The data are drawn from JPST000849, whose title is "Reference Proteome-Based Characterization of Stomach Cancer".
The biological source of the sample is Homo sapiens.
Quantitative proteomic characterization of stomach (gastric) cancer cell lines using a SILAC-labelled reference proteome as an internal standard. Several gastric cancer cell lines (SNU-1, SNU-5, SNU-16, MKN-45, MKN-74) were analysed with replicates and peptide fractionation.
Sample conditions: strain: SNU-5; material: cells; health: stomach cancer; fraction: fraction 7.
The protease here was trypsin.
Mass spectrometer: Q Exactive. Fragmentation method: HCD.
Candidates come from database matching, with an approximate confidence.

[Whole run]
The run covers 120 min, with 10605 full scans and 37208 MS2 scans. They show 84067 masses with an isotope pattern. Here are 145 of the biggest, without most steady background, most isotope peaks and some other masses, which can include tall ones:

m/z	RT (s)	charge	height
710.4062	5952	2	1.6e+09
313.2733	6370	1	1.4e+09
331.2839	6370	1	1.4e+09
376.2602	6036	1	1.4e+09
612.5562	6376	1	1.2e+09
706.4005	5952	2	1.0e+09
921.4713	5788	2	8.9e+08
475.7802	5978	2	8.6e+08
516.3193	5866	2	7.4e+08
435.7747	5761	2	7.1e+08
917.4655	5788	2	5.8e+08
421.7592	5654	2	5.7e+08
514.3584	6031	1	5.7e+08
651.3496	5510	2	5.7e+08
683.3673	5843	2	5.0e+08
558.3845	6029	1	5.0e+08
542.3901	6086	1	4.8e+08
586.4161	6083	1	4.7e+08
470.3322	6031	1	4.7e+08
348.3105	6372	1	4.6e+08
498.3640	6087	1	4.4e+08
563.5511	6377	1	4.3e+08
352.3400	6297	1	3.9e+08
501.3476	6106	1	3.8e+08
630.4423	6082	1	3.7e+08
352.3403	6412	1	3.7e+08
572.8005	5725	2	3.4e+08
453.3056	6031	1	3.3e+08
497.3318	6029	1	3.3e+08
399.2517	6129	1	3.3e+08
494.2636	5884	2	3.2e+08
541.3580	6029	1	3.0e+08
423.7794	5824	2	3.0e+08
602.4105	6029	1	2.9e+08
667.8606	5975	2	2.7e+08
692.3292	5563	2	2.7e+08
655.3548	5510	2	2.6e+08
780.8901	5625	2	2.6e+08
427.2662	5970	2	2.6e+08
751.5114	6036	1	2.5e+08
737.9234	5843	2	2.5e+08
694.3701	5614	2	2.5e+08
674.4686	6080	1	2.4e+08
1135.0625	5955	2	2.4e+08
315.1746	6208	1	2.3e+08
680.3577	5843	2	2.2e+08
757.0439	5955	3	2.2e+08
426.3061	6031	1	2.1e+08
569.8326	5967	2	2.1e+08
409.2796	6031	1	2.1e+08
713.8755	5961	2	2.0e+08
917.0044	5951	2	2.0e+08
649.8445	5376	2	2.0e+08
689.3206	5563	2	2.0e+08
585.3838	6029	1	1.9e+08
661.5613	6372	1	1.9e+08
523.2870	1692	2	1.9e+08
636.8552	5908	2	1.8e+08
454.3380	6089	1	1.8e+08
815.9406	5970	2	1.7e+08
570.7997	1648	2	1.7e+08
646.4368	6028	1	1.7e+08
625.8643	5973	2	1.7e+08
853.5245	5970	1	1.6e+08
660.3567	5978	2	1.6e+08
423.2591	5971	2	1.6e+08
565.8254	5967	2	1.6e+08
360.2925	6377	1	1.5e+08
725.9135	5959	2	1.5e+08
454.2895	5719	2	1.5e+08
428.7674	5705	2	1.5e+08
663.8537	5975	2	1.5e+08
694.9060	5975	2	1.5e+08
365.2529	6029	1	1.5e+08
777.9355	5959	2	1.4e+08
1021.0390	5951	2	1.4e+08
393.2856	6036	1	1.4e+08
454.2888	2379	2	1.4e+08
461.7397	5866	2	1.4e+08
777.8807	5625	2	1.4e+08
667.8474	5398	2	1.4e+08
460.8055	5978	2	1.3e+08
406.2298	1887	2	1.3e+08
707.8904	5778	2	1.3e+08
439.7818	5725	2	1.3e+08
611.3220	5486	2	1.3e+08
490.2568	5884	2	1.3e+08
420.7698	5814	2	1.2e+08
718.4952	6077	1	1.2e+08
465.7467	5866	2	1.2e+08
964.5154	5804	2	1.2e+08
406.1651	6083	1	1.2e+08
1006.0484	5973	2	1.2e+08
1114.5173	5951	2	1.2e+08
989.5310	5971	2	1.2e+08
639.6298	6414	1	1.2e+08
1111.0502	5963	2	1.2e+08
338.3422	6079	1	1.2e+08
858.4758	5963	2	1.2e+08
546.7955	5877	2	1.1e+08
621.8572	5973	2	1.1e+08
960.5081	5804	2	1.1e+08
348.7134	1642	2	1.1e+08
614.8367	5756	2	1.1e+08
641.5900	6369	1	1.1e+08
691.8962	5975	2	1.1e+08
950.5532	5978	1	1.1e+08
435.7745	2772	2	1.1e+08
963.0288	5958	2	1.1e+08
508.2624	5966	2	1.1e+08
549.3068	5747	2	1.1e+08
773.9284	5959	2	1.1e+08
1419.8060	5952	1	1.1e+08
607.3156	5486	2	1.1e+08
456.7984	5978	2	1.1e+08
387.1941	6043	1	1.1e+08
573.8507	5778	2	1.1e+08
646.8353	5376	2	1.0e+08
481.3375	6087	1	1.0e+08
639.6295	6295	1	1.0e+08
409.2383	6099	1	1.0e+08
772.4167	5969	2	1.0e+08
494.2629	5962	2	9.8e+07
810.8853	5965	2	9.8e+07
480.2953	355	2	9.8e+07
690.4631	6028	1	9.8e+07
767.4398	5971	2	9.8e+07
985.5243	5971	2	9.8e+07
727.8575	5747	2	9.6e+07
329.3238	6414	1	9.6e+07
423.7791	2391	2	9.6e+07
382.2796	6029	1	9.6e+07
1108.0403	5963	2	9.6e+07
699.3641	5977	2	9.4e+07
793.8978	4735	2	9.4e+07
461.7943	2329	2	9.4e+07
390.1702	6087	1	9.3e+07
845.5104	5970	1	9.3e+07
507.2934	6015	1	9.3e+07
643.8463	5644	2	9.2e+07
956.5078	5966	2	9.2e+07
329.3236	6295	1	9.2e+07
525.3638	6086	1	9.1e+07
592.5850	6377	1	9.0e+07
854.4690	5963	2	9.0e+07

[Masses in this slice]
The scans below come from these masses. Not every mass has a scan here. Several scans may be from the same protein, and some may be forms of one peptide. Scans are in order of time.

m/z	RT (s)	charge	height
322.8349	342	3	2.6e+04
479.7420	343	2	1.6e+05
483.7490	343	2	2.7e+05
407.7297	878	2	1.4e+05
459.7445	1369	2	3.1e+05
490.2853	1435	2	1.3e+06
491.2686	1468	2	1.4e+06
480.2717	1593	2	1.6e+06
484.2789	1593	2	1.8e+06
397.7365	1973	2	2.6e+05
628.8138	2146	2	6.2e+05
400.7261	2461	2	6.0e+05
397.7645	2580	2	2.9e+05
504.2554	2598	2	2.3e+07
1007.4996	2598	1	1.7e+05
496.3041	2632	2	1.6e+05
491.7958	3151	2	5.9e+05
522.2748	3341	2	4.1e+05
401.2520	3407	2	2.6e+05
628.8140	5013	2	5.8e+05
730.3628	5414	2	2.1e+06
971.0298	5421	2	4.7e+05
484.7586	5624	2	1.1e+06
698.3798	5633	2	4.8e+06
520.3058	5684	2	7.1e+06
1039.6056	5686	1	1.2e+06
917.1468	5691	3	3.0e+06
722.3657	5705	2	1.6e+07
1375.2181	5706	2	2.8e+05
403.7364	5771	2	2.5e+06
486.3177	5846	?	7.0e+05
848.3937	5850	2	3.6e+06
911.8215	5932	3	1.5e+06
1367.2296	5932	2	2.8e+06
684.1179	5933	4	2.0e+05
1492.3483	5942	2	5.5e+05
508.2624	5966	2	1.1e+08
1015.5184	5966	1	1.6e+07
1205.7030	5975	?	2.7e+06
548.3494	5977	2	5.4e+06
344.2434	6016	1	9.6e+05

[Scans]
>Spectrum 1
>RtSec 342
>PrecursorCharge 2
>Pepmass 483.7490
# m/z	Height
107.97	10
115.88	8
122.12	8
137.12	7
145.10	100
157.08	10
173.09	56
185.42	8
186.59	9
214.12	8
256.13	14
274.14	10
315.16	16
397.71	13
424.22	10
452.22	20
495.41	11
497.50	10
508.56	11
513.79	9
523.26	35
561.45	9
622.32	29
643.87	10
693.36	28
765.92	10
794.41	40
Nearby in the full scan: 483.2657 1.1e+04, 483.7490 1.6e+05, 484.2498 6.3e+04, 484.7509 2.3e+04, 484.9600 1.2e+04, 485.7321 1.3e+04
Assignment: TATAVAHC[+57.0215]K[+8.0142], probability 0.99
From: Small ribosomal subunit protein uS9 (RPS16, P62249)
Fragment matches: 137.12 = y1-H2O+, 145.10 = a2+, 173.09 = b2+, 256.13 = b3-H2O+, 274.14 = b3+, 315.16 = y2+, 397.71 = y7++, 424.22 = y8-H2O++, 452.22 = y3+, 523.26 = y4+, 622.32 = y5+, 693.36 = y6+, 794.41 = y7+

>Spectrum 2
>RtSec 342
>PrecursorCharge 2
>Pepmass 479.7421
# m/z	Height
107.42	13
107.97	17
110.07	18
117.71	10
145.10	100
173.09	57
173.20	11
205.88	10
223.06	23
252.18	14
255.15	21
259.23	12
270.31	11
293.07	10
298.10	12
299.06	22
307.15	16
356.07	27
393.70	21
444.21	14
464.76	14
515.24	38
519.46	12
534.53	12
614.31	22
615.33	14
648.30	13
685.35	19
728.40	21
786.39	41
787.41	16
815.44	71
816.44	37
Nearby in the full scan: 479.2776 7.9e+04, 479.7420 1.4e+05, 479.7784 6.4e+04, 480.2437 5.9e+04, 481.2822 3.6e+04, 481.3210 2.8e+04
Against scan 1, this peptide measures about 8.01 Da lighter. Shared peaks include that scan's b2+. Shifted by that mass: scan 1's y2+ to 307.15, y3+ to 444.21, y4+ to 515.24, y5+ to 614.31, y6+ to 685.35.
Assignment: TATAVAHC[+57.0215]K, probability 0.99
From: Small ribosomal subunit protein uS9 (RPS16, P62249)
Fragment matches: 110.07 = imm H, 145.10 = a2+, 173.09 = b2+, 298.10 = int HC[+57.0215], 307.15 = y2+, 393.70 = y7++, 444.21 = y3+, 515.24 = y4+, 614.31 = y5+, 685.35 = y6+, 786.39 = y7+

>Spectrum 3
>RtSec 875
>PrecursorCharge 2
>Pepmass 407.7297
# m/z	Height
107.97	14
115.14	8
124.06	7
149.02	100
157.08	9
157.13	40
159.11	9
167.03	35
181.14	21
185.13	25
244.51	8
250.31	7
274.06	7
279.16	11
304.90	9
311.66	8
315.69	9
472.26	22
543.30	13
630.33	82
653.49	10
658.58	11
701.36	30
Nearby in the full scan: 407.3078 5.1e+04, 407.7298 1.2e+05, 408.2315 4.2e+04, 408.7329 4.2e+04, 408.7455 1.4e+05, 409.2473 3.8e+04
Assignment: LASAYGAR[+6.0201], probability 0.99
From: Galectin-3-binding protein (LGALS3BP, Q08380)
Fragment matches: 157.13 = a2+, 181.14 = y1+, 185.13 = b2+, 472.26 = y4+, 543.30 = y5+, 630.33 = y6+, 701.36 = y7+

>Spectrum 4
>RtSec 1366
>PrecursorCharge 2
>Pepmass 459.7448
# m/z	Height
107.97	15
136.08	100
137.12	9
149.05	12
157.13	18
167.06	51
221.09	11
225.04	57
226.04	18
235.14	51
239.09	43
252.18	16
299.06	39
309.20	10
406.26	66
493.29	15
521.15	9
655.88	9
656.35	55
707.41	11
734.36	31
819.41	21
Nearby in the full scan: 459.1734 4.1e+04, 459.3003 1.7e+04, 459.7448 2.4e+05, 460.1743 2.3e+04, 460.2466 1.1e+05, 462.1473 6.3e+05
Assignment: VYYSPGPK[+8.0142], probability 0.99
From: Protein SCO1 homolog, mitochondrial (SCO1, O75880)
Fragment matches: 136.08 = imm Y, 137.12 = y1-H2O+, 235.14 = a2+, 252.18 = y2+, 309.20 = y3+, 406.26 = y4+, 493.29 = y5+, 656.35 = y6+, 819.41 = y7+

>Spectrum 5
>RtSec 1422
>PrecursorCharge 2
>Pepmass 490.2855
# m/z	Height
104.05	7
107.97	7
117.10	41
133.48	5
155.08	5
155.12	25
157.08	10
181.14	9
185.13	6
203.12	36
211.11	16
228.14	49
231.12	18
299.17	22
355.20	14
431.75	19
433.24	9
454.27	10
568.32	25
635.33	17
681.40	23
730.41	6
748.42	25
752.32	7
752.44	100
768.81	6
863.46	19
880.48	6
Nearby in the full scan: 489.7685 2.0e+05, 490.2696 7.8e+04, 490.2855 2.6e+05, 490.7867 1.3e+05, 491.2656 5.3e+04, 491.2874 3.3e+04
Assignment: VQAINVSSR[+6.0201], probability 0.99
From: EF-hand domain-containing protein D2 (EFHD2, Q96C19)
Fragment matches: 181.14 = y1+, 185.13 = int AI, 211.11 = b2-NH3+, 228.14 = b2+, 299.17 = b3+, 355.20 = y3+, 431.75 = y8-H2O++, 454.27 = y4+, 568.32 = y5+, 681.40 = y6+, 752.44 = y7+, 863.46 = y8-NH3+

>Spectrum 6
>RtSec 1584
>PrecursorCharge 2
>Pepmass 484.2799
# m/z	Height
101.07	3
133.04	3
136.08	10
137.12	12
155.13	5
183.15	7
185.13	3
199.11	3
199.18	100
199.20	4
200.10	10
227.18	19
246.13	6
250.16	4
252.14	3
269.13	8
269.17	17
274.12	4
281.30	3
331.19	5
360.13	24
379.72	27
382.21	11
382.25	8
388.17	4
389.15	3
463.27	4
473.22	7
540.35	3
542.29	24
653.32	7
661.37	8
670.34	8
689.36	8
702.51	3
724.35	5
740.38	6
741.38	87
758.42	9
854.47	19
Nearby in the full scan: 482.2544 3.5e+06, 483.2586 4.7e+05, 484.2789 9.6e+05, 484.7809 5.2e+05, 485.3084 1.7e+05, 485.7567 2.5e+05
Assignment: IIAQC[+57.0215]LNK[+8.0142], probability 0.99
From: NADH dehydrogenase [ubiquinone] iron-sulfur protein 2, mitochondrial (NDUFS2, O75306)
Fragment matches: 101.07 = imm Q, 133.04 = imm C(cam), 137.12 = y1-H2O+, 155.13 = y1+, 185.13 = int IA, 199.18 = a2+, 200.10 = int AQ, 227.18 = b2+, 246.13 = int C[+57.0215]L-CO, 252.14 = y2-NH3+, 269.17 = y2+, 274.12 = int C[+57.0215]L, 360.13 = int AQC[+57.0215], 382.25 = y3+, 388.17 = int C[+57.0215]LN, 473.22 = int IAQC[+57.0215], 542.29 = y4+, 653.32 = y5-NH3+, 670.34 = y5+, 724.35 = y6-NH3+, 741.38 = y6+, 854.47 = y7+

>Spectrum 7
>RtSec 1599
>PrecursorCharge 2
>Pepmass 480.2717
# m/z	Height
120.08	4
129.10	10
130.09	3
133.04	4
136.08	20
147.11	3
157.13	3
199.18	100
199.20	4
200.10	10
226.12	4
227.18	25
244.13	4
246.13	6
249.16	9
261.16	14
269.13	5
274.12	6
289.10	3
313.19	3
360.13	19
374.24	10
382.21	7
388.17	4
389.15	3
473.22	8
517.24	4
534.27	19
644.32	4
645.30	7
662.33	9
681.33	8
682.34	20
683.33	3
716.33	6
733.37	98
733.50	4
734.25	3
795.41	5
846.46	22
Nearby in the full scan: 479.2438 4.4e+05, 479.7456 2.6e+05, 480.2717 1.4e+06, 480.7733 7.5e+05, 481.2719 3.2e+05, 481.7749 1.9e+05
Against scan 6, the neutral mass is about 8.02 Da lighter. The peaks in common include scan 6's b2+. Moved by the same mass: that scan's y1+ to 147.11, y2+ to 261.16, y3+ to 374.24, y4+ to 534.27, y5+ to 662.33.
Assignment: IIAQC[+57.0215]LNK, probability 0.99
From: NADH dehydrogenase [ubiquinone] iron-sulfur protein 2, mitochondrial (NDUFS2, O75306)
Fragment matches: 129.10 = y1-H2O+, 130.09 = y1-NH3+, 133.04 = imm C(cam), 147.11 = y1+, 199.18 = a2+, 200.10 = int AQ, 227.18 = b2+, 244.13 = y2-NH3+, 246.13 = int C[+57.0215]L-CO, 261.16 = y2+, 274.12 = int C[+57.0215]L, 289.10 = int QC[+57.0215], 313.19 = int IAQ, 360.13 = int AQC[+57.0215], 374.24 = y3+, 388.17 = int C[+57.0215]LN, 473.22 = int IAQC[+57.0215], 517.24 = y4-NH3+, 534.27 = y4+, 645.30 = y5-NH3+, 662.33 = y5+, 733.37 = y6+, 846.46 = y7+

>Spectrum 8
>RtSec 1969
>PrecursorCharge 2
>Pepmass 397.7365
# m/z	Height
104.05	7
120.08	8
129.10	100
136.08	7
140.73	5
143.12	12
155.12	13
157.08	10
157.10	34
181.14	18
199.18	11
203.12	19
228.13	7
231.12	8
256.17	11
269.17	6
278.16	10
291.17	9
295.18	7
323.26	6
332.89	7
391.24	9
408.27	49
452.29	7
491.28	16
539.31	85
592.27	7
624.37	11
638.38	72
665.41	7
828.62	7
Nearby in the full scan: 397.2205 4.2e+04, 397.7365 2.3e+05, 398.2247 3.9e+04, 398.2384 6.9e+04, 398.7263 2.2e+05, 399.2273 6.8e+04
Assignment: GVVMLNR[+6.0201], probability 0.99
From: Tyrosine-protein phosphatase non-receptor type 1 (PTPN1, P18031)
Fragment matches: 104.05 = imm M, 129.10 = a2+, 157.10 = b2+, 181.14 = y1+, 203.12 = int VM-CO, 228.13 = int LN, 231.12 = int VM, 256.17 = b3+, 278.16 = y2-NH3+, 295.18 = y2+, 391.24 = y3-NH3+, 408.27 = y3+, 539.31 = y4+, 638.38 = y5+

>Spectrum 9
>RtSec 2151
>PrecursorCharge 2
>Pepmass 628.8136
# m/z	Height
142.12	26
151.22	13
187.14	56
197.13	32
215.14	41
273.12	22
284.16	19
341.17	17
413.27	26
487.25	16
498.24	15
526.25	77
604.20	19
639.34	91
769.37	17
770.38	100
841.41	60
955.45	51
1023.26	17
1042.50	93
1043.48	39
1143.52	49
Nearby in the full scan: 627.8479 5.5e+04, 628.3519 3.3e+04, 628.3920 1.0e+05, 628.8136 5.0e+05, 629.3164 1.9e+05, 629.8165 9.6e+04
Assignment: ITSNAMINAC[+57.0215]R[+6.0201], probability 0.99
From: Oxysterol-binding protein 1 (OSBP, P22059) (or a close relative)
Fragment matches: 187.14 = a2+, 197.13 = b2-H2O+, 215.14 = b2+, 273.12 = int SNA, 284.16 = b3-H2O+, 341.17 = y2+, 487.25 = b5+, 526.25 = y4+, 639.34 = y5+, 770.38 = y6+, 841.41 = y7+, 955.45 = y8+, 1042.50 = y9+, 1143.52 = y10+

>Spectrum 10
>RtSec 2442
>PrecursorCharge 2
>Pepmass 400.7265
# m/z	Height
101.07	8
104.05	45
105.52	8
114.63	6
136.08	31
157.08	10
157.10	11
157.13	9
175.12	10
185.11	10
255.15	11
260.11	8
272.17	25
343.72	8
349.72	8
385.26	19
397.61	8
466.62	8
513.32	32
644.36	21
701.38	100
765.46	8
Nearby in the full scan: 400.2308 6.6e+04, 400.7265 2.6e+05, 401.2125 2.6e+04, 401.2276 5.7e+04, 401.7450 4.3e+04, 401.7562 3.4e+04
Assignment: VGMQIPR, probability 0.99
From: NADH-ubiquinone oxidoreductase 75 kDa subunit, mitochondrial (NDUFS1, P28331)
Fragment matches: 101.07 = imm Q, 104.05 = imm M, 157.10 = b2+, 175.12 = y1+, 255.15 = y2-NH3+, 260.11 = int MQ, 272.17 = y2+, 385.26 = y3+, 513.32 = y4+, 644.36 = y5+, 701.38 = y6+

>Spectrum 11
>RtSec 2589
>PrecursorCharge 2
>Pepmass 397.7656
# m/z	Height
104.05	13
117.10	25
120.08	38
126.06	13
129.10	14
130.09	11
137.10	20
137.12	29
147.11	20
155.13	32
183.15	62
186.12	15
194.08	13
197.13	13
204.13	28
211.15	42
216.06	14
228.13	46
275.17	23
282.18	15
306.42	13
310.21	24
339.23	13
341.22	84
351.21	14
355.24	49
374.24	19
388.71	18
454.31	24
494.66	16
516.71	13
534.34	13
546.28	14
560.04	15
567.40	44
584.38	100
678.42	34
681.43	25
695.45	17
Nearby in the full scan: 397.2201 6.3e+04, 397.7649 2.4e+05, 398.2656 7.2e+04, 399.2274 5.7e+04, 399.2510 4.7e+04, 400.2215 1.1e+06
Assignment: VQIVSIK[+8.0142], probability 0.99
From: Guanine nucleotide-binding protein subunit alpha-13 (GNA13, Q14344)
Fragment matches: 137.12 = y1-H2O+, 155.13 = y1+, 228.13 = b2+, 339.23 = y6-H2O++, 341.22 = b3+, 355.24 = y3+, 454.31 = y4+, 567.40 = y5+, 678.42 = y6-NH3+, 695.45 = y6+

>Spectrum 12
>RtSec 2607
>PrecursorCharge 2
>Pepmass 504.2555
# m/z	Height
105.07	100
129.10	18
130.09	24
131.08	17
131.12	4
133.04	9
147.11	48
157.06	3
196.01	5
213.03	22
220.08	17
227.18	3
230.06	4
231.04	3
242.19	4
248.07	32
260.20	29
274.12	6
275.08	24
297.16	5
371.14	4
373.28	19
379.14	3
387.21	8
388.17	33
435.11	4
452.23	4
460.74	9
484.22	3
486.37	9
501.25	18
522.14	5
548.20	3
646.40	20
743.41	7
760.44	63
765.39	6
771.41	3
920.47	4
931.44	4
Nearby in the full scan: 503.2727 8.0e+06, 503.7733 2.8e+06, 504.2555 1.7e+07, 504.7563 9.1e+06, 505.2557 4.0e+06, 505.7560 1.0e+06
Assignment: SC[+57.0215]NC[+57.0215]LLLK, probability 0.99
From: Alpha-enolase (ENO1, P06733)
Fragment matches: 129.10 = y1-H2O+, 130.09 = y1-NH3+, 133.04 = imm C(cam), 147.11 = y1+, 220.08 = a2+, 227.18 = int LL, 230.06 = b2-H2O+, 242.19 = y2-H2O+, 248.07 = b2+, 260.20 = y2+, 274.12 = int C[+57.0215]L, 275.08 = int C[+57.0215]N, 373.28 = y3+, 387.21 = int C[+57.0215]LL, 388.17 = int NC[+57.0215]L, 435.11 = int C[+57.0215]NC[+57.0215], 452.23 = y7-NH3++, 460.74 = y7++, 486.37 = y4+, 501.25 = int NC[+57.0215]LL, 522.14 = b4+, 548.20 = int C[+57.0215]NC[+57.0215]L, 646.40 = y5+, 743.41 = y6-NH3+, 760.44 = y6+, 920.47 = y7+

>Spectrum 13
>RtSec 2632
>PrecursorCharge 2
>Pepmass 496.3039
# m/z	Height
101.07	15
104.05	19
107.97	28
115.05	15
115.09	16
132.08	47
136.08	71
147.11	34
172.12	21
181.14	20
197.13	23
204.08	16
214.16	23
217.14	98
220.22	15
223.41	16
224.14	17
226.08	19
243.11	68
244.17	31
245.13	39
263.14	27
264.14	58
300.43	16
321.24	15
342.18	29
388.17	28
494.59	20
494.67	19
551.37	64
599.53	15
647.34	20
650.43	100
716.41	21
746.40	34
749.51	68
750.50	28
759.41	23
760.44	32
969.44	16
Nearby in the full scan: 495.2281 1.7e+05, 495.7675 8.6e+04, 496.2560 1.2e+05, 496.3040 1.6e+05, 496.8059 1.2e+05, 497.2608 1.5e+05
Assignment: NQVVGLVTR[+6.0201], probability 0.99
From: H(+)/Cl(-) exchange transporter 7 (CLCN7, P51798)
Fragment matches: 101.07 = imm Q, 181.14 = y1+, 226.08 = b2-NH3+, 243.11 = b2+, 342.18 = b3+, 551.37 = y5+, 650.43 = y6+, 749.51 = y7+

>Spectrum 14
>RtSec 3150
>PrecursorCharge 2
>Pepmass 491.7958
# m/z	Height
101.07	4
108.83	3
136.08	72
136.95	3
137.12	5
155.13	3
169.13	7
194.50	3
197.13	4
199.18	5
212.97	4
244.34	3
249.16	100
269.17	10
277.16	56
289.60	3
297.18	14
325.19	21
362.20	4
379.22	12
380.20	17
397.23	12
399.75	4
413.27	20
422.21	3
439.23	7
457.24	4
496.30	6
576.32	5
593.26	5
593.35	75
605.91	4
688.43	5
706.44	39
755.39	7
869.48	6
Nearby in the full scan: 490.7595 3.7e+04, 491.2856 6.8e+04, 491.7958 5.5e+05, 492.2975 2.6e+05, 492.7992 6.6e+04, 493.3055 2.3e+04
Assignment: LYLPVQNK[+8.0142], probability 0.99
From: Cilia- and flagella-associated protein 20 (CFAP20, Q9Y6A4)
Fragment matches: 101.07 = imm Q, 136.08 = imm Y, 137.12 = y1-H2O+, 155.13 = y1+, 169.13 = int PV-CO, 197.13 = int PV, 249.16 = a2+, 269.17 = y2+, 277.16 = b2+, 297.18 = y5++, 325.19 = int PVQ, 379.22 = y3-H2O+, 380.20 = y3-NH3+, 397.23 = y3+, 439.23 = int PVQN, 496.30 = y4+, 576.32 = y5-NH3+, 593.35 = y5+, 706.44 = y6+

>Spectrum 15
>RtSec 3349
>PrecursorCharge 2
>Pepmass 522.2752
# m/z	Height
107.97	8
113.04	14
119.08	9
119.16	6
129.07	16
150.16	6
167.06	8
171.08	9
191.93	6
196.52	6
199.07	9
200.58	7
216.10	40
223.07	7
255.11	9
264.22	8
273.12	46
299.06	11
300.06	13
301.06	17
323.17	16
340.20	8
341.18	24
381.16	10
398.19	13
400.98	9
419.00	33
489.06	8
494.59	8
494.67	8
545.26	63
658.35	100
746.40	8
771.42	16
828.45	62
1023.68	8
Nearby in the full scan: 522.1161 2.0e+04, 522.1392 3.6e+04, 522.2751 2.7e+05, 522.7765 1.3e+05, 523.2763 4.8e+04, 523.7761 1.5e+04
Assignment: TNGILFC[+57.0215]GR[+6.0201], probability 0.99
From: Serpin B6 (SERPINB6, P35237)
Fragment matches: 199.07 = b2-NH3+, 216.10 = b2+, 255.11 = b3-H2O+, 273.12 = b3+, 381.16 = y3-NH3+, 398.19 = y3+, 545.26 = y4+, 658.35 = y5+, 771.42 = y6+, 828.45 = y7+

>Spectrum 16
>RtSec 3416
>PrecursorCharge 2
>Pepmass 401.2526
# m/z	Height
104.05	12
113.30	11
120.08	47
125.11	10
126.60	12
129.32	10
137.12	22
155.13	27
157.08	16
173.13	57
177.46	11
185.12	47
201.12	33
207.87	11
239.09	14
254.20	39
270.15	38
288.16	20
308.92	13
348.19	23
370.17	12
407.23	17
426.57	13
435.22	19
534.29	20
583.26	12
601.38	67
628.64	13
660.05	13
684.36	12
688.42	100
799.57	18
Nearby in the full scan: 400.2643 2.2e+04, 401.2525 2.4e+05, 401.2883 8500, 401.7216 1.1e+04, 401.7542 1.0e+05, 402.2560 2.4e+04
Assignment: LSSLFVK[+8.0142], probability 0.99
From: Stalled ribosome sensor GCN1 (GCN1, Q92616)
Fragment matches: 120.08 = imm F, 137.12 = y1-H2O+, 155.13 = y1+, 173.13 = a2+, 201.12 = b2+, 254.20 = y2+, 270.15 = b3-H2O+, 288.16 = b3+, 348.19 = int SLF, 435.22 = int SSLF, 601.38 = y5+, 688.42 = y6+

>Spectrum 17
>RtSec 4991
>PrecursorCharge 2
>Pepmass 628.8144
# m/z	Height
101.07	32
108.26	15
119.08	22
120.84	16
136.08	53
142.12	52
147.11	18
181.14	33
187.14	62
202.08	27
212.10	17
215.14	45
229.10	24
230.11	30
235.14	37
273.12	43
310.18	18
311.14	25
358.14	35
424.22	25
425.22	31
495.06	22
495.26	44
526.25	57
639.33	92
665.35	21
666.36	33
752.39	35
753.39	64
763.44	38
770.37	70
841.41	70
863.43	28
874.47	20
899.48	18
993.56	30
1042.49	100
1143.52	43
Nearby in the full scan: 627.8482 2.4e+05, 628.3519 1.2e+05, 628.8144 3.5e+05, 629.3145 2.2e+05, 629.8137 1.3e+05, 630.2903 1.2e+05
Same precursor as scan 9, but 47 min later. The peaks in common include scan 9's b2+, y4+, y5+, y6+, y7+, y9+ and y10+.
Assignment: ITSNAMINAC[+57.0215]R[+6.0201], probability 0.99
From: Oxysterol-binding protein 1 (OSBP, P22059) (or a close relative)
Fragment matches: 181.14 = y1+, 187.14 = a2+, 215.14 = b2+, 273.12 = int SNA, 526.25 = y4+, 639.33 = y5+, 770.37 = y6+, 841.41 = y7+, 1042.49 = y9+, 1143.52 = y10+

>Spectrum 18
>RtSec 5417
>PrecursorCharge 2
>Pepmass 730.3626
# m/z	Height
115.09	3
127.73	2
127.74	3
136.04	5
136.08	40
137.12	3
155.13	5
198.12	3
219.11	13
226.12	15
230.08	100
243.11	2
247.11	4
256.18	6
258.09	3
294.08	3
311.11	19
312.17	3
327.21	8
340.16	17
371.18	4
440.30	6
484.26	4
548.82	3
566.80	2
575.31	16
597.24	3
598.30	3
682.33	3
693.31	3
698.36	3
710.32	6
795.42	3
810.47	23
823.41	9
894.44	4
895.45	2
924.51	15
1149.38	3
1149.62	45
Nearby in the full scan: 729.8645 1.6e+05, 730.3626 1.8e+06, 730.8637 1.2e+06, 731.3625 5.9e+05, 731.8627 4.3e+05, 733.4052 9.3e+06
Assignment: YM[+15.9949]PQNPC[+57.0215]IIATK[+8.0142], probability 0.99
From: Histone-binding protein RBBP4 (RBBP4, Q09028)
Fragment matches: 136.08 = imm Y, 137.12 = y1-H2O+, 155.13 = y1+, 198.12 = int PQ-CO, 226.12 = int PQ, 243.11 = int QN, 247.11 = b2-CH4SO+, 256.18 = y2+, 258.09 = int PC[+57.0215], 311.11 = b2+, 327.21 = y3+, 340.16 = int PQN, 371.18 = int PC[+57.0215]I, 440.30 = y4+, 484.26 = int PC[+57.0215]II, 566.80 = y10-NH3++, 575.31 = y10++, 597.24 = int PQNPC[+57.0215], 698.36 = precursor-CH4SO++, 810.47 = y7+, 924.51 = y8+, 1149.62 = y10+

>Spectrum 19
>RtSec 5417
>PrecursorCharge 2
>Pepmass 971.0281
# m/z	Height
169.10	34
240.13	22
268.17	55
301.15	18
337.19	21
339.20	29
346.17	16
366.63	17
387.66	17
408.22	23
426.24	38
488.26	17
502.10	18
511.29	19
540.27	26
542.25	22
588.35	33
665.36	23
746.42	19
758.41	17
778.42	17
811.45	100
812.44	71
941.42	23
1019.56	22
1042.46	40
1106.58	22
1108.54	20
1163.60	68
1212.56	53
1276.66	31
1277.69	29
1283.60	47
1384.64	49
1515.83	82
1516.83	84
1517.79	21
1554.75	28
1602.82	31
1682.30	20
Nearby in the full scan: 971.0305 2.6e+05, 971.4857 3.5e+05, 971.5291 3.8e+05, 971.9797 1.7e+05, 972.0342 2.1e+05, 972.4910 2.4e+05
Assignment: APVASPAALGSTATASPAAPAR[+6.0201], probability 0.90
From: Zinc finger protein 574 (ZNF574, Q6ZN55)
Fragment matches: 169.10 = b2+, 240.13 = int PAA, 268.17 = b3+, 337.19 = int PAAP, 339.20 = b4+, 408.22 = b5-H2O+, 426.24 = b5+, 588.35 = y6+, 665.36 = b8+, 746.42 = y8+, 758.41 = y17++, 1019.56 = y11+, 1106.58 = y12+, 1163.60 = y13+, 1515.83 = y17+, 1516.83 = y17+ isotope

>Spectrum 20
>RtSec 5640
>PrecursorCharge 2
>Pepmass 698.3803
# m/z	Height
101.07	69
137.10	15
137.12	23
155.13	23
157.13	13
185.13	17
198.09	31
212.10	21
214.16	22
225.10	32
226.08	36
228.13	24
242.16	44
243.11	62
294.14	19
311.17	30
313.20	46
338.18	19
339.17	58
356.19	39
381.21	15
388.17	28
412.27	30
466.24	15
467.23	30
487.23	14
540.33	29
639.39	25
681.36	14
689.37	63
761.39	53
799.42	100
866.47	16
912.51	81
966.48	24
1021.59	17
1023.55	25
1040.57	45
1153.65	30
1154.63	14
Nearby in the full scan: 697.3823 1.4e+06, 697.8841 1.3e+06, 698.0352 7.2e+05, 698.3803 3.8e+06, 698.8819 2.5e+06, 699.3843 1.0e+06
Assignment: QNLQIC[+57.0215]VQVASK[+8.0142], probability 0.65 / QNLQLC[+57.0215]VQVASK[+8.0142], probability 0.35
These differ only by I and L, which have the same mass.
From: Clathrin heavy chain 1 (CLTC, Q00610) (or a close relative)
Fragment matches for the leading candidate: 101.07 = a1+, 137.12 = y1-H2O+, 155.13 = y1+, 225.10 = b2-H2O+, 226.08 = b2-NH3+, 228.13 = int NL, 242.16 = y2+, 243.11 = b2+, 313.20 = y3+, 338.18 = b3-H2O+, 339.17 = b3-NH3+, 356.19 = b3+, 388.17 = int C[+57.0215]VQ, 412.27 = y4+, 466.24 = b4-H2O+, 467.23 = b4-NH3+, 487.23 = int C[+57.0215]VQV, 540.33 = y5+, 639.39 = y6+, 689.37 = precursor-H2O++, 799.42 = y7+, 912.51 = y8+, 966.48 = b8-H2O+, 1023.55 = y9-NH3+, 1040.57 = y9+, 1153.65 = y10+

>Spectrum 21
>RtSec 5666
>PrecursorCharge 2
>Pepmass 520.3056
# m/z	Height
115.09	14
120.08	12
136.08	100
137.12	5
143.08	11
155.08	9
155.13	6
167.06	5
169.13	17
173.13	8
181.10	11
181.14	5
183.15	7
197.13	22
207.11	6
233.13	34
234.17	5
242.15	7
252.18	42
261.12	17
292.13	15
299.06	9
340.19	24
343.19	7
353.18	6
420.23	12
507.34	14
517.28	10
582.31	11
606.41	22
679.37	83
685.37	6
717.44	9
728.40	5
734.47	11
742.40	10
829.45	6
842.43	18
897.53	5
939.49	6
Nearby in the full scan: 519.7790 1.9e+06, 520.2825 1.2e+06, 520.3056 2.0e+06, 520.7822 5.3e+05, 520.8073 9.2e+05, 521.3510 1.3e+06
Assignment: AAYQVAALPK[+8.0142], probability 0.99
From: 2-iminobutanoate/2-iminopropanoate deaminase (RIDA, P52758)
Fragment matches: 115.09 = a2+, 136.08 = imm Y, 137.12 = y1-H2O+, 143.08 = b2+, 155.13 = y1+, 234.17 = y2-H2O+, 242.15 = int VAA, 252.18 = y2+, 507.34 = y5+, 606.41 = y6+, 717.44 = y7-NH3+, 734.47 = y7+, 897.53 = y8+

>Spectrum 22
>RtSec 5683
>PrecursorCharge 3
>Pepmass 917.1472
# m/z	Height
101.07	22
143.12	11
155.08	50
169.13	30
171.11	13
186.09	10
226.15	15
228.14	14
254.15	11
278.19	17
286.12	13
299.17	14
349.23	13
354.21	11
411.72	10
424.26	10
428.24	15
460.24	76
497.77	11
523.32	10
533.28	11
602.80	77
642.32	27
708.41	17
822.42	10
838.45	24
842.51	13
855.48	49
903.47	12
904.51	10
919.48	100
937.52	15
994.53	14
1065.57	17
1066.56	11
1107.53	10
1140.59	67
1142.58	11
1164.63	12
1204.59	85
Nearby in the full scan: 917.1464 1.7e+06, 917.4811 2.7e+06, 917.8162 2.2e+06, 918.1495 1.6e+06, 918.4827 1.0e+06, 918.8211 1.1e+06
Assignment: AVQGGGATPVVGAVQGPVPGMPPM[+15.9949]TQAPR[+6.0201], probability 0.99
From: U1 small nuclear ribonucleoprotein A (SNRPA, P09012)
Fragment matches: 101.07 = imm Q, 143.12 = a2+, 155.08 = int GP, 171.11 = b2+, 186.09 = int QG, 228.14 = int VQ, 254.15 = int GPV, 278.19 = y2+, 286.12 = int PGM, 299.17 = b3+, 349.23 = y3+, 411.72 = y7++, 424.26 = int PVVGA, 428.24 = y8-CH4SO++, 460.24 = y8++, 523.32 = int PVVGAV, 602.80 = y11++, 642.32 = b8+, 822.42 = y7+, 838.45 = b10+, 855.48 = y8-CH4SO+, 919.48 = y8+, 937.52 = b11+, 994.53 = b12+, 1065.57 = b13+, 1107.53 = y10+, 1140.59 = y23++, 1164.63 = b14+, 1204.59 = y11+

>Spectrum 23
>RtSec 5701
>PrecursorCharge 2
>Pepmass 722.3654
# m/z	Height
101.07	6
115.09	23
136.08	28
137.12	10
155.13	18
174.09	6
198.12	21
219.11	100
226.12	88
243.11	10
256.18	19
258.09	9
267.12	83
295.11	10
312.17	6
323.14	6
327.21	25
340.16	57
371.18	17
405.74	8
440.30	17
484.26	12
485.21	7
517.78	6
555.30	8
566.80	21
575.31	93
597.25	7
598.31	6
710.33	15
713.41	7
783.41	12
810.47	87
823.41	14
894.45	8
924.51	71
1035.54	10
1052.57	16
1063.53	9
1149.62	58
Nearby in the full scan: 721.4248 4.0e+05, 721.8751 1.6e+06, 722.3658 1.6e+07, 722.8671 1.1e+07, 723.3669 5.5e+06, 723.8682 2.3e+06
Against scan 18, the neutral mass is about 15.99 Da lighter. Recurring here: that scan's y1+, y2+, y3+, y4+, y7+, y8+, y10+ and y10++. Shifted by that mass: scan 18's b2+ to 295.11.
Assignment: YMPQNPC[+57.0215]IIATK[+8.0142], probability 0.99
From: Histone-binding protein RBBP4 (RBBP4, Q09028)
Fragment matches: 101.07 = imm Q, 136.08 = imm Y, 137.12 = y1-H2O+, 155.13 = y1+, 198.12 = int PQ-CO, 226.12 = int PQ, 243.11 = int QN, 256.18 = y2+, 258.09 = int PC[+57.0215], 267.12 = a2+, 295.11 = b2+, 327.21 = y3+, 340.16 = int PQN, 371.18 = int PC[+57.0215]I, 405.74 = y7++, 440.30 = y4+, 484.26 = int PC[+57.0215]II, 517.78 = y9-H2O++, 555.30 = int PC[+57.0215]IIA, 566.80 = y10-NH3++, 575.31 = y10++, 597.25 = int PQNPC[+57.0215], 710.33 = int PQNPC[+57.0215]I, 713.41 = y6+, 810.47 = y7+, 924.51 = y8+, 1035.54 = y9-NH3+, 1052.57 = y9+, 1149.62 = y10+

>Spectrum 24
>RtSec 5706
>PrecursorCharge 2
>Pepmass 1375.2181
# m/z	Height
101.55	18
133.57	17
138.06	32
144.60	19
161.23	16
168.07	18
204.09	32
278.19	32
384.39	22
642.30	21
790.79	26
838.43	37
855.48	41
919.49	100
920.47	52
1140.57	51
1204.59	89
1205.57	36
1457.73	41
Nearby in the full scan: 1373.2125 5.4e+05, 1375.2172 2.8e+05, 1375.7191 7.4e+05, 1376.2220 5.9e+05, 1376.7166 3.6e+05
Same neutral mass as scan 22, at another charge and at about the same time. The peaks in common include that scan's b10+, y2+, y8+ and y11+.
Assignment: AVQGGGATPVVGAVQGPVPGMPPM[+15.9949]TQAPR[+6.0201], probability 0.60
From: U1 small nuclear ribonucleoprotein A (SNRPA, P09012), if the peptide is right
Fragment matches: 278.19 = y2+, 838.43 = b10+, 855.48 = y8-CH4SO+, 919.49 = y8+, 920.47 = b11-NH3+, 1204.59 = y11+, 1457.73 = y14+

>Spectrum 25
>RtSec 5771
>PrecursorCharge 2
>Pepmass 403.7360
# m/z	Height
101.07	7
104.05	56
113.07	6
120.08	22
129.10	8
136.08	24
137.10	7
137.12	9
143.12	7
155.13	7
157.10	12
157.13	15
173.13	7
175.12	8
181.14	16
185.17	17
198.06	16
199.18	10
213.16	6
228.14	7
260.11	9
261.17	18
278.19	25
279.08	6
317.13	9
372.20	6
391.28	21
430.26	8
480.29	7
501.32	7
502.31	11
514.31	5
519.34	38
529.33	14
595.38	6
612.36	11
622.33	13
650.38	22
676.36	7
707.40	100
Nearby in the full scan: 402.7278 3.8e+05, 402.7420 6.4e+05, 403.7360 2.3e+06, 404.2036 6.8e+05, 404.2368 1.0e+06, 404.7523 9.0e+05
Relative to scan 10, this peptide measures about 6.02 Da heavier. Recurring here: scan 10's b2+. Moved by the same mass: that scan's y1+ to 181.14, y2+ to 278.19, y3+ to 391.28, y4+ to 519.34, y5+ to 650.38.
Assignment: VGMQIPR[+6.0201], probability 0.99
From: NADH-ubiquinone oxidoreductase 75 kDa subunit, mitochondrial (NDUFS1, P28331)
Fragment matches: 101.07 = imm Q, 104.05 = imm M, 129.10 = a2+, 157.10 = b2+, 181.14 = y1+, 260.11 = int MQ, 261.17 = y2-NH3+, 278.19 = y2+, 317.13 = int GMQ, 391.28 = y3+, 502.31 = y4-NH3+, 519.34 = y4+, 650.38 = y5+, 707.40 = y6+

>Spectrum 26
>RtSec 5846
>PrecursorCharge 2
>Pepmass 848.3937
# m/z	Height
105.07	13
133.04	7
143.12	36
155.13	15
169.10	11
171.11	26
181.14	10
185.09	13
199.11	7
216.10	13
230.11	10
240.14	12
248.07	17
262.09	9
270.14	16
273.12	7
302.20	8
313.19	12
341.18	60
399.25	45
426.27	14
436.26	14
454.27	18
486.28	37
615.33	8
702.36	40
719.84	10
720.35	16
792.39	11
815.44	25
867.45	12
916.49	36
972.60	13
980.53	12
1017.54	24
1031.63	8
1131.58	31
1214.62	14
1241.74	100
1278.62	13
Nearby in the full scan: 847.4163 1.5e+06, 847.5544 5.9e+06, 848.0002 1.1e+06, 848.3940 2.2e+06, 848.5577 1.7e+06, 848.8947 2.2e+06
Assignment: GISC[+57.0215]M[+15.9949]NTTLSESPFK[+8.0142], probability 0.99
From: Inorganic pyrophosphatase (PPA1, Q15181)
Fragment matches: 133.04 = imm C(cam), 143.12 = a2+, 155.13 = y1+, 171.11 = b2+, 185.09 = int SP, 216.10 = int NT, 240.14 = b3-H2O+, 248.07 = int SC[+57.0215], 262.09 = int M[+15.9949]N, 302.20 = y2+, 399.25 = y3+, 486.28 = y4+, 615.33 = y5+, 702.36 = y6+, 815.44 = y7+, 916.49 = y8+, 1017.54 = y9+, 1131.58 = y10+, 1214.62 = y11-CH4SO+, 1278.62 = y11+

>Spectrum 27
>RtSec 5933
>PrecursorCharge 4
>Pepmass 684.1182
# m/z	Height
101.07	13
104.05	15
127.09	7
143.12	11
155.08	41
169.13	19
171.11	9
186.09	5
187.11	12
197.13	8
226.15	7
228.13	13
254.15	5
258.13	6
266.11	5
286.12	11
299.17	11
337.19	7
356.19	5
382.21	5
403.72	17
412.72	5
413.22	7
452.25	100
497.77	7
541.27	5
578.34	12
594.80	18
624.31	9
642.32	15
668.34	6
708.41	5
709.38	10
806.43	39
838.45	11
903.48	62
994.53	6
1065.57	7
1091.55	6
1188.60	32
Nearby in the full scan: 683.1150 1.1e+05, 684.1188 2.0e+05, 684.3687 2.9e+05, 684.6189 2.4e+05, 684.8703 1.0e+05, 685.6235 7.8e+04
Relative to scan 22, the neutral mass is about 15.98 Da lighter. The peaks in common include that scan's b2+, b3+, b8+, b10+, b12+ and b13+. Shifted by that mass, divided by the ion's charge: scan 22's y7+ to 806.43, y7++ to 403.72, y8+ to 903.48, y8++ to 452.25, y10+ to 1091.55.
Assignment: AVQGGGATPVVGAVQGPVPGMPPMTQAPR[+6.0201], probability 0.90
From: U1 small nuclear ribonucleoprotein A (SNRPA, P09012)
Fragment matches: 101.07 = imm Q, 104.05 = imm M, 127.09 = int GP-CO, 143.12 = a2+, 155.08 = int GP, 169.13 = int PV-CO, 171.11 = b2+, 186.09 = int QG, 197.13 = int PV, 228.13 = int VQ, 254.15 = int GPV, 286.12 = int PGM, 299.17 = b3+, 356.19 = b4+, 382.21 = int VQGP, 403.72 = y7++, 413.22 = b5+, 452.25 = y8++, 541.27 = b7+, 578.34 = y5+, 594.80 = y11++, 624.31 = b8-H2O+, 642.32 = b8+, 709.38 = y6+, 806.43 = y7+, 838.45 = b10+, 903.48 = y8+, 994.53 = b12+, 1065.57 = b13+, 1091.55 = y10+, 1188.60 = y11+

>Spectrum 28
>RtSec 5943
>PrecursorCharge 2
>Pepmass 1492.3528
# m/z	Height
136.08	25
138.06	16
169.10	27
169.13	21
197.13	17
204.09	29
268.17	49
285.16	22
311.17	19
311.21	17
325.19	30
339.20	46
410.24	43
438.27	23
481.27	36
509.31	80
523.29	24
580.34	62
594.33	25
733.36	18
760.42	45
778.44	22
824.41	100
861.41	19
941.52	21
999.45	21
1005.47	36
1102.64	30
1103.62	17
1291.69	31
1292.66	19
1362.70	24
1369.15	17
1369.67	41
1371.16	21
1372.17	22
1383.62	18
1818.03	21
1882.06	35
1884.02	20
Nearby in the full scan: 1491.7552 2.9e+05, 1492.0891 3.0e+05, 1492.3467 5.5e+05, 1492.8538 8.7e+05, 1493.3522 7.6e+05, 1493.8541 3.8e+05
Assignment: APAVAVAPTPVQPPIIVAPVATVPAM[+15.9949]PQEK[+8.0142], probability 0.90
From: Ribosome-binding protein 1 (RRBP1, Q9P2E9)
Fragment matches: 169.10 = b2+, 169.13 = int PV-CO, 197.13 = int PV, 268.17 = int PAV, 311.21 = a4+, 325.19 = int PVQ, 339.20 = b4+, 410.24 = b5+, 438.27 = int PAVAV, 509.31 = b6+, 523.29 = int PTPVQ, 580.34 = b7+, 778.44 = b9+, 824.41 = y7+, 941.52 = y18++, 1102.64 = b12+, 1103.62 = y21++, 1291.69 = y12+, 1882.06 = y18+

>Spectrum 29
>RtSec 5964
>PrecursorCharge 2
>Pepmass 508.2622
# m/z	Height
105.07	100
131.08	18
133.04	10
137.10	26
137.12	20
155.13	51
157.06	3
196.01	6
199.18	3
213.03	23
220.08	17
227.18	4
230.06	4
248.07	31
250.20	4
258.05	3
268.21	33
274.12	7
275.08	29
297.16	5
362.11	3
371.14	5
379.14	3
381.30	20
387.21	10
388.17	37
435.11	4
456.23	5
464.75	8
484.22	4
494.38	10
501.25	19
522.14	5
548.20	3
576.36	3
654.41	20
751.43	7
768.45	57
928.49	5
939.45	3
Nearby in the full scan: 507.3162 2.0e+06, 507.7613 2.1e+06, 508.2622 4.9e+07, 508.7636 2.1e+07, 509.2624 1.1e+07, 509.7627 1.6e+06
Relative to scan 12, the neutral mass is about 8.01 Da heavier. Shared peaks include scan 12's b2+ and b4+. Shifted by that mass: that scan's y1+ to 155.13, y2+ to 268.21, y3+ to 381.30, y4+ to 494.38, y5+ to 654.41.
Assignment: SC[+57.0215]NC[+57.0215]LLLK[+8.0142], probability 0.99
From: Alpha-enolase (ENO1, P06733)
Fragment matches: 133.04 = imm C(cam), 137.12 = y1-H2O+, 155.13 = y1+, 199.18 = int LL-CO, 220.08 = a2+, 227.18 = int LL, 230.06 = b2-H2O+, 248.07 = b2+, 250.20 = y2-H2O+, 268.21 = y2+, 274.12 = int C[+57.0215]L, 275.08 = int C[+57.0215]N, 362.11 = b3+, 381.30 = y3+, 387.21 = int C[+57.0215]LL, 388.17 = int NC[+57.0215]L, 435.11 = int C[+57.0215]NC[+57.0215], 456.23 = y7-NH3++, 464.75 = y7++, 494.38 = y4+, 501.25 = int NC[+57.0215]LL, 522.14 = b4+, 548.20 = int C[+57.0215]NC[+57.0215]L, 654.41 = y5+, 751.43 = y6-NH3+, 768.45 = y6+, 928.49 = y7+

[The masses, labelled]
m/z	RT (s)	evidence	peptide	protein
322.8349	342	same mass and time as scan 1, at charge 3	TATAVAHC[+57.0215]K[+8.0142]	RPS16
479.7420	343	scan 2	TATAVAHC[+57.0215]K	RPS16
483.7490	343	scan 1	TATAVAHC[+57.0215]K[+8.0142]	RPS16
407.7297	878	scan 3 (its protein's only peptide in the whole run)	LASAYGAR[+6.0201]	LGALS3BP (rests on one peptide)
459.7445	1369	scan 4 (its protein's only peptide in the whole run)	VYYSPGPK[+8.0142]	SCO1 (rests on one peptide)
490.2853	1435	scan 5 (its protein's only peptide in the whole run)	VQAINVSSR[+6.0201]	EFHD2 (rests on one peptide)
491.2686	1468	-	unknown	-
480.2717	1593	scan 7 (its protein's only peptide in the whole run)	IIAQC[+57.0215]LNK	NDUFS2 (rests on one peptide)
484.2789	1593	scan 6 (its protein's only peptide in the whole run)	IIAQC[+57.0215]LNK[+8.0142]	NDUFS2 (rests on one peptide)
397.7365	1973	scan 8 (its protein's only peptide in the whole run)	GVVMLNR[+6.0201]	PTPN1 (rests on one peptide)
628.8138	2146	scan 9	ITSNAMINAC[+57.0215]R[+6.0201]	OSBP (or a close relative)
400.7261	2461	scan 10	VGMQIPR	NDUFS1
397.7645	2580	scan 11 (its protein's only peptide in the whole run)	VQIVSIK[+8.0142]	GNA13 (rests on one peptide)
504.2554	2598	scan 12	SC[+57.0215]NC[+57.0215]LLLK	ENO1
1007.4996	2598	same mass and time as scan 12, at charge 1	SC[+57.0215]NC[+57.0215]LLLK	ENO1
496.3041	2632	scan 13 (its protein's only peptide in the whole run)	NQVVGLVTR[+6.0201]	CLCN7 (rests on one peptide)
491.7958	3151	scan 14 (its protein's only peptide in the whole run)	LYLPVQNK[+8.0142]	CFAP20 (rests on one peptide)
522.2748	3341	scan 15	TNGILFC[+57.0215]GR[+6.0201]	SERPINB6
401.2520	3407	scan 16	LSSLFVK[+8.0142]	GCN1
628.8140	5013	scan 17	ITSNAMINAC[+57.0215]R[+6.0201]	OSBP (or a close relative)
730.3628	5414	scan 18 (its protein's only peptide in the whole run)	YM[+15.9949]PQNPC[+57.0215]IIATK[+8.0142]	RBBP4 (rests on one peptide)
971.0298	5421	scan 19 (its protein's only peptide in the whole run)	APVASPAALGSTATASPAAPAR[+6.0201]	ZNF574 (rests on one peptide)
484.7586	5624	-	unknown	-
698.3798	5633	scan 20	QNLQIC[+57.0215]VQVASK[+8.0142] (I or L uncertain)	CLTC (or a close relative)
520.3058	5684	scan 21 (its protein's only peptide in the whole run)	AAYQVAALPK[+8.0142]	RIDA (rests on one peptide)
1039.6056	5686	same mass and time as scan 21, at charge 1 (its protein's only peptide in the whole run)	AAYQVAALPK[+8.0142]	RIDA (rests on one peptide)
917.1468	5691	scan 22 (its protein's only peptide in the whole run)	AVQGGGATPVVGAVQGPVPGMPPM[+15.9949]TQAPR[+6.0201]	SNRPA (rests on one peptide)
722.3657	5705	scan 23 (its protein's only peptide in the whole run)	YMPQNPC[+57.0215]IIATK[+8.0142]	RBBP4 (rests on one peptide)
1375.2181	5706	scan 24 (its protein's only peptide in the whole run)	AVQGGGATPVVGAVQGPVPGMPPM[+15.9949]TQAPR[+6.0201] (uncertain)	SNRPA, if the peptide is right (rests on one peptide)
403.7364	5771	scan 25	VGMQIPR[+6.0201]	NDUFS1
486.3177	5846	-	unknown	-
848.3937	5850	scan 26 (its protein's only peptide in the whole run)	GISC[+57.0215]M[+15.9949]NTTLSESPFK[+8.0142]	PPA1 (rests on one peptide)
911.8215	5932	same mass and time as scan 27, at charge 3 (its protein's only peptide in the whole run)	AVQGGGATPVVGAVQGPVPGMPPMTQAPR[+6.0201]	SNRPA (rests on one peptide)
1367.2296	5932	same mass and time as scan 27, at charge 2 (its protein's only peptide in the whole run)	AVQGGGATPVVGAVQGPVPGMPPMTQAPR[+6.0201]	SNRPA (rests on one peptide)
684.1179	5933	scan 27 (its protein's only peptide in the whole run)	AVQGGGATPVVGAVQGPVPGMPPMTQAPR[+6.0201]	SNRPA (rests on one peptide)
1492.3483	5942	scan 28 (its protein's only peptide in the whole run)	APAVAVAPTPVQPPIIVAPVATVPAM[+15.9949]PQEK[+8.0142]	RRBP1 (rests on one peptide)
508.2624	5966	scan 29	SC[+57.0215]NC[+57.0215]LLLK[+8.0142]	ENO1
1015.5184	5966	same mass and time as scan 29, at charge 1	SC[+57.0215]NC[+57.0215]LLLK[+8.0142]	ENO1
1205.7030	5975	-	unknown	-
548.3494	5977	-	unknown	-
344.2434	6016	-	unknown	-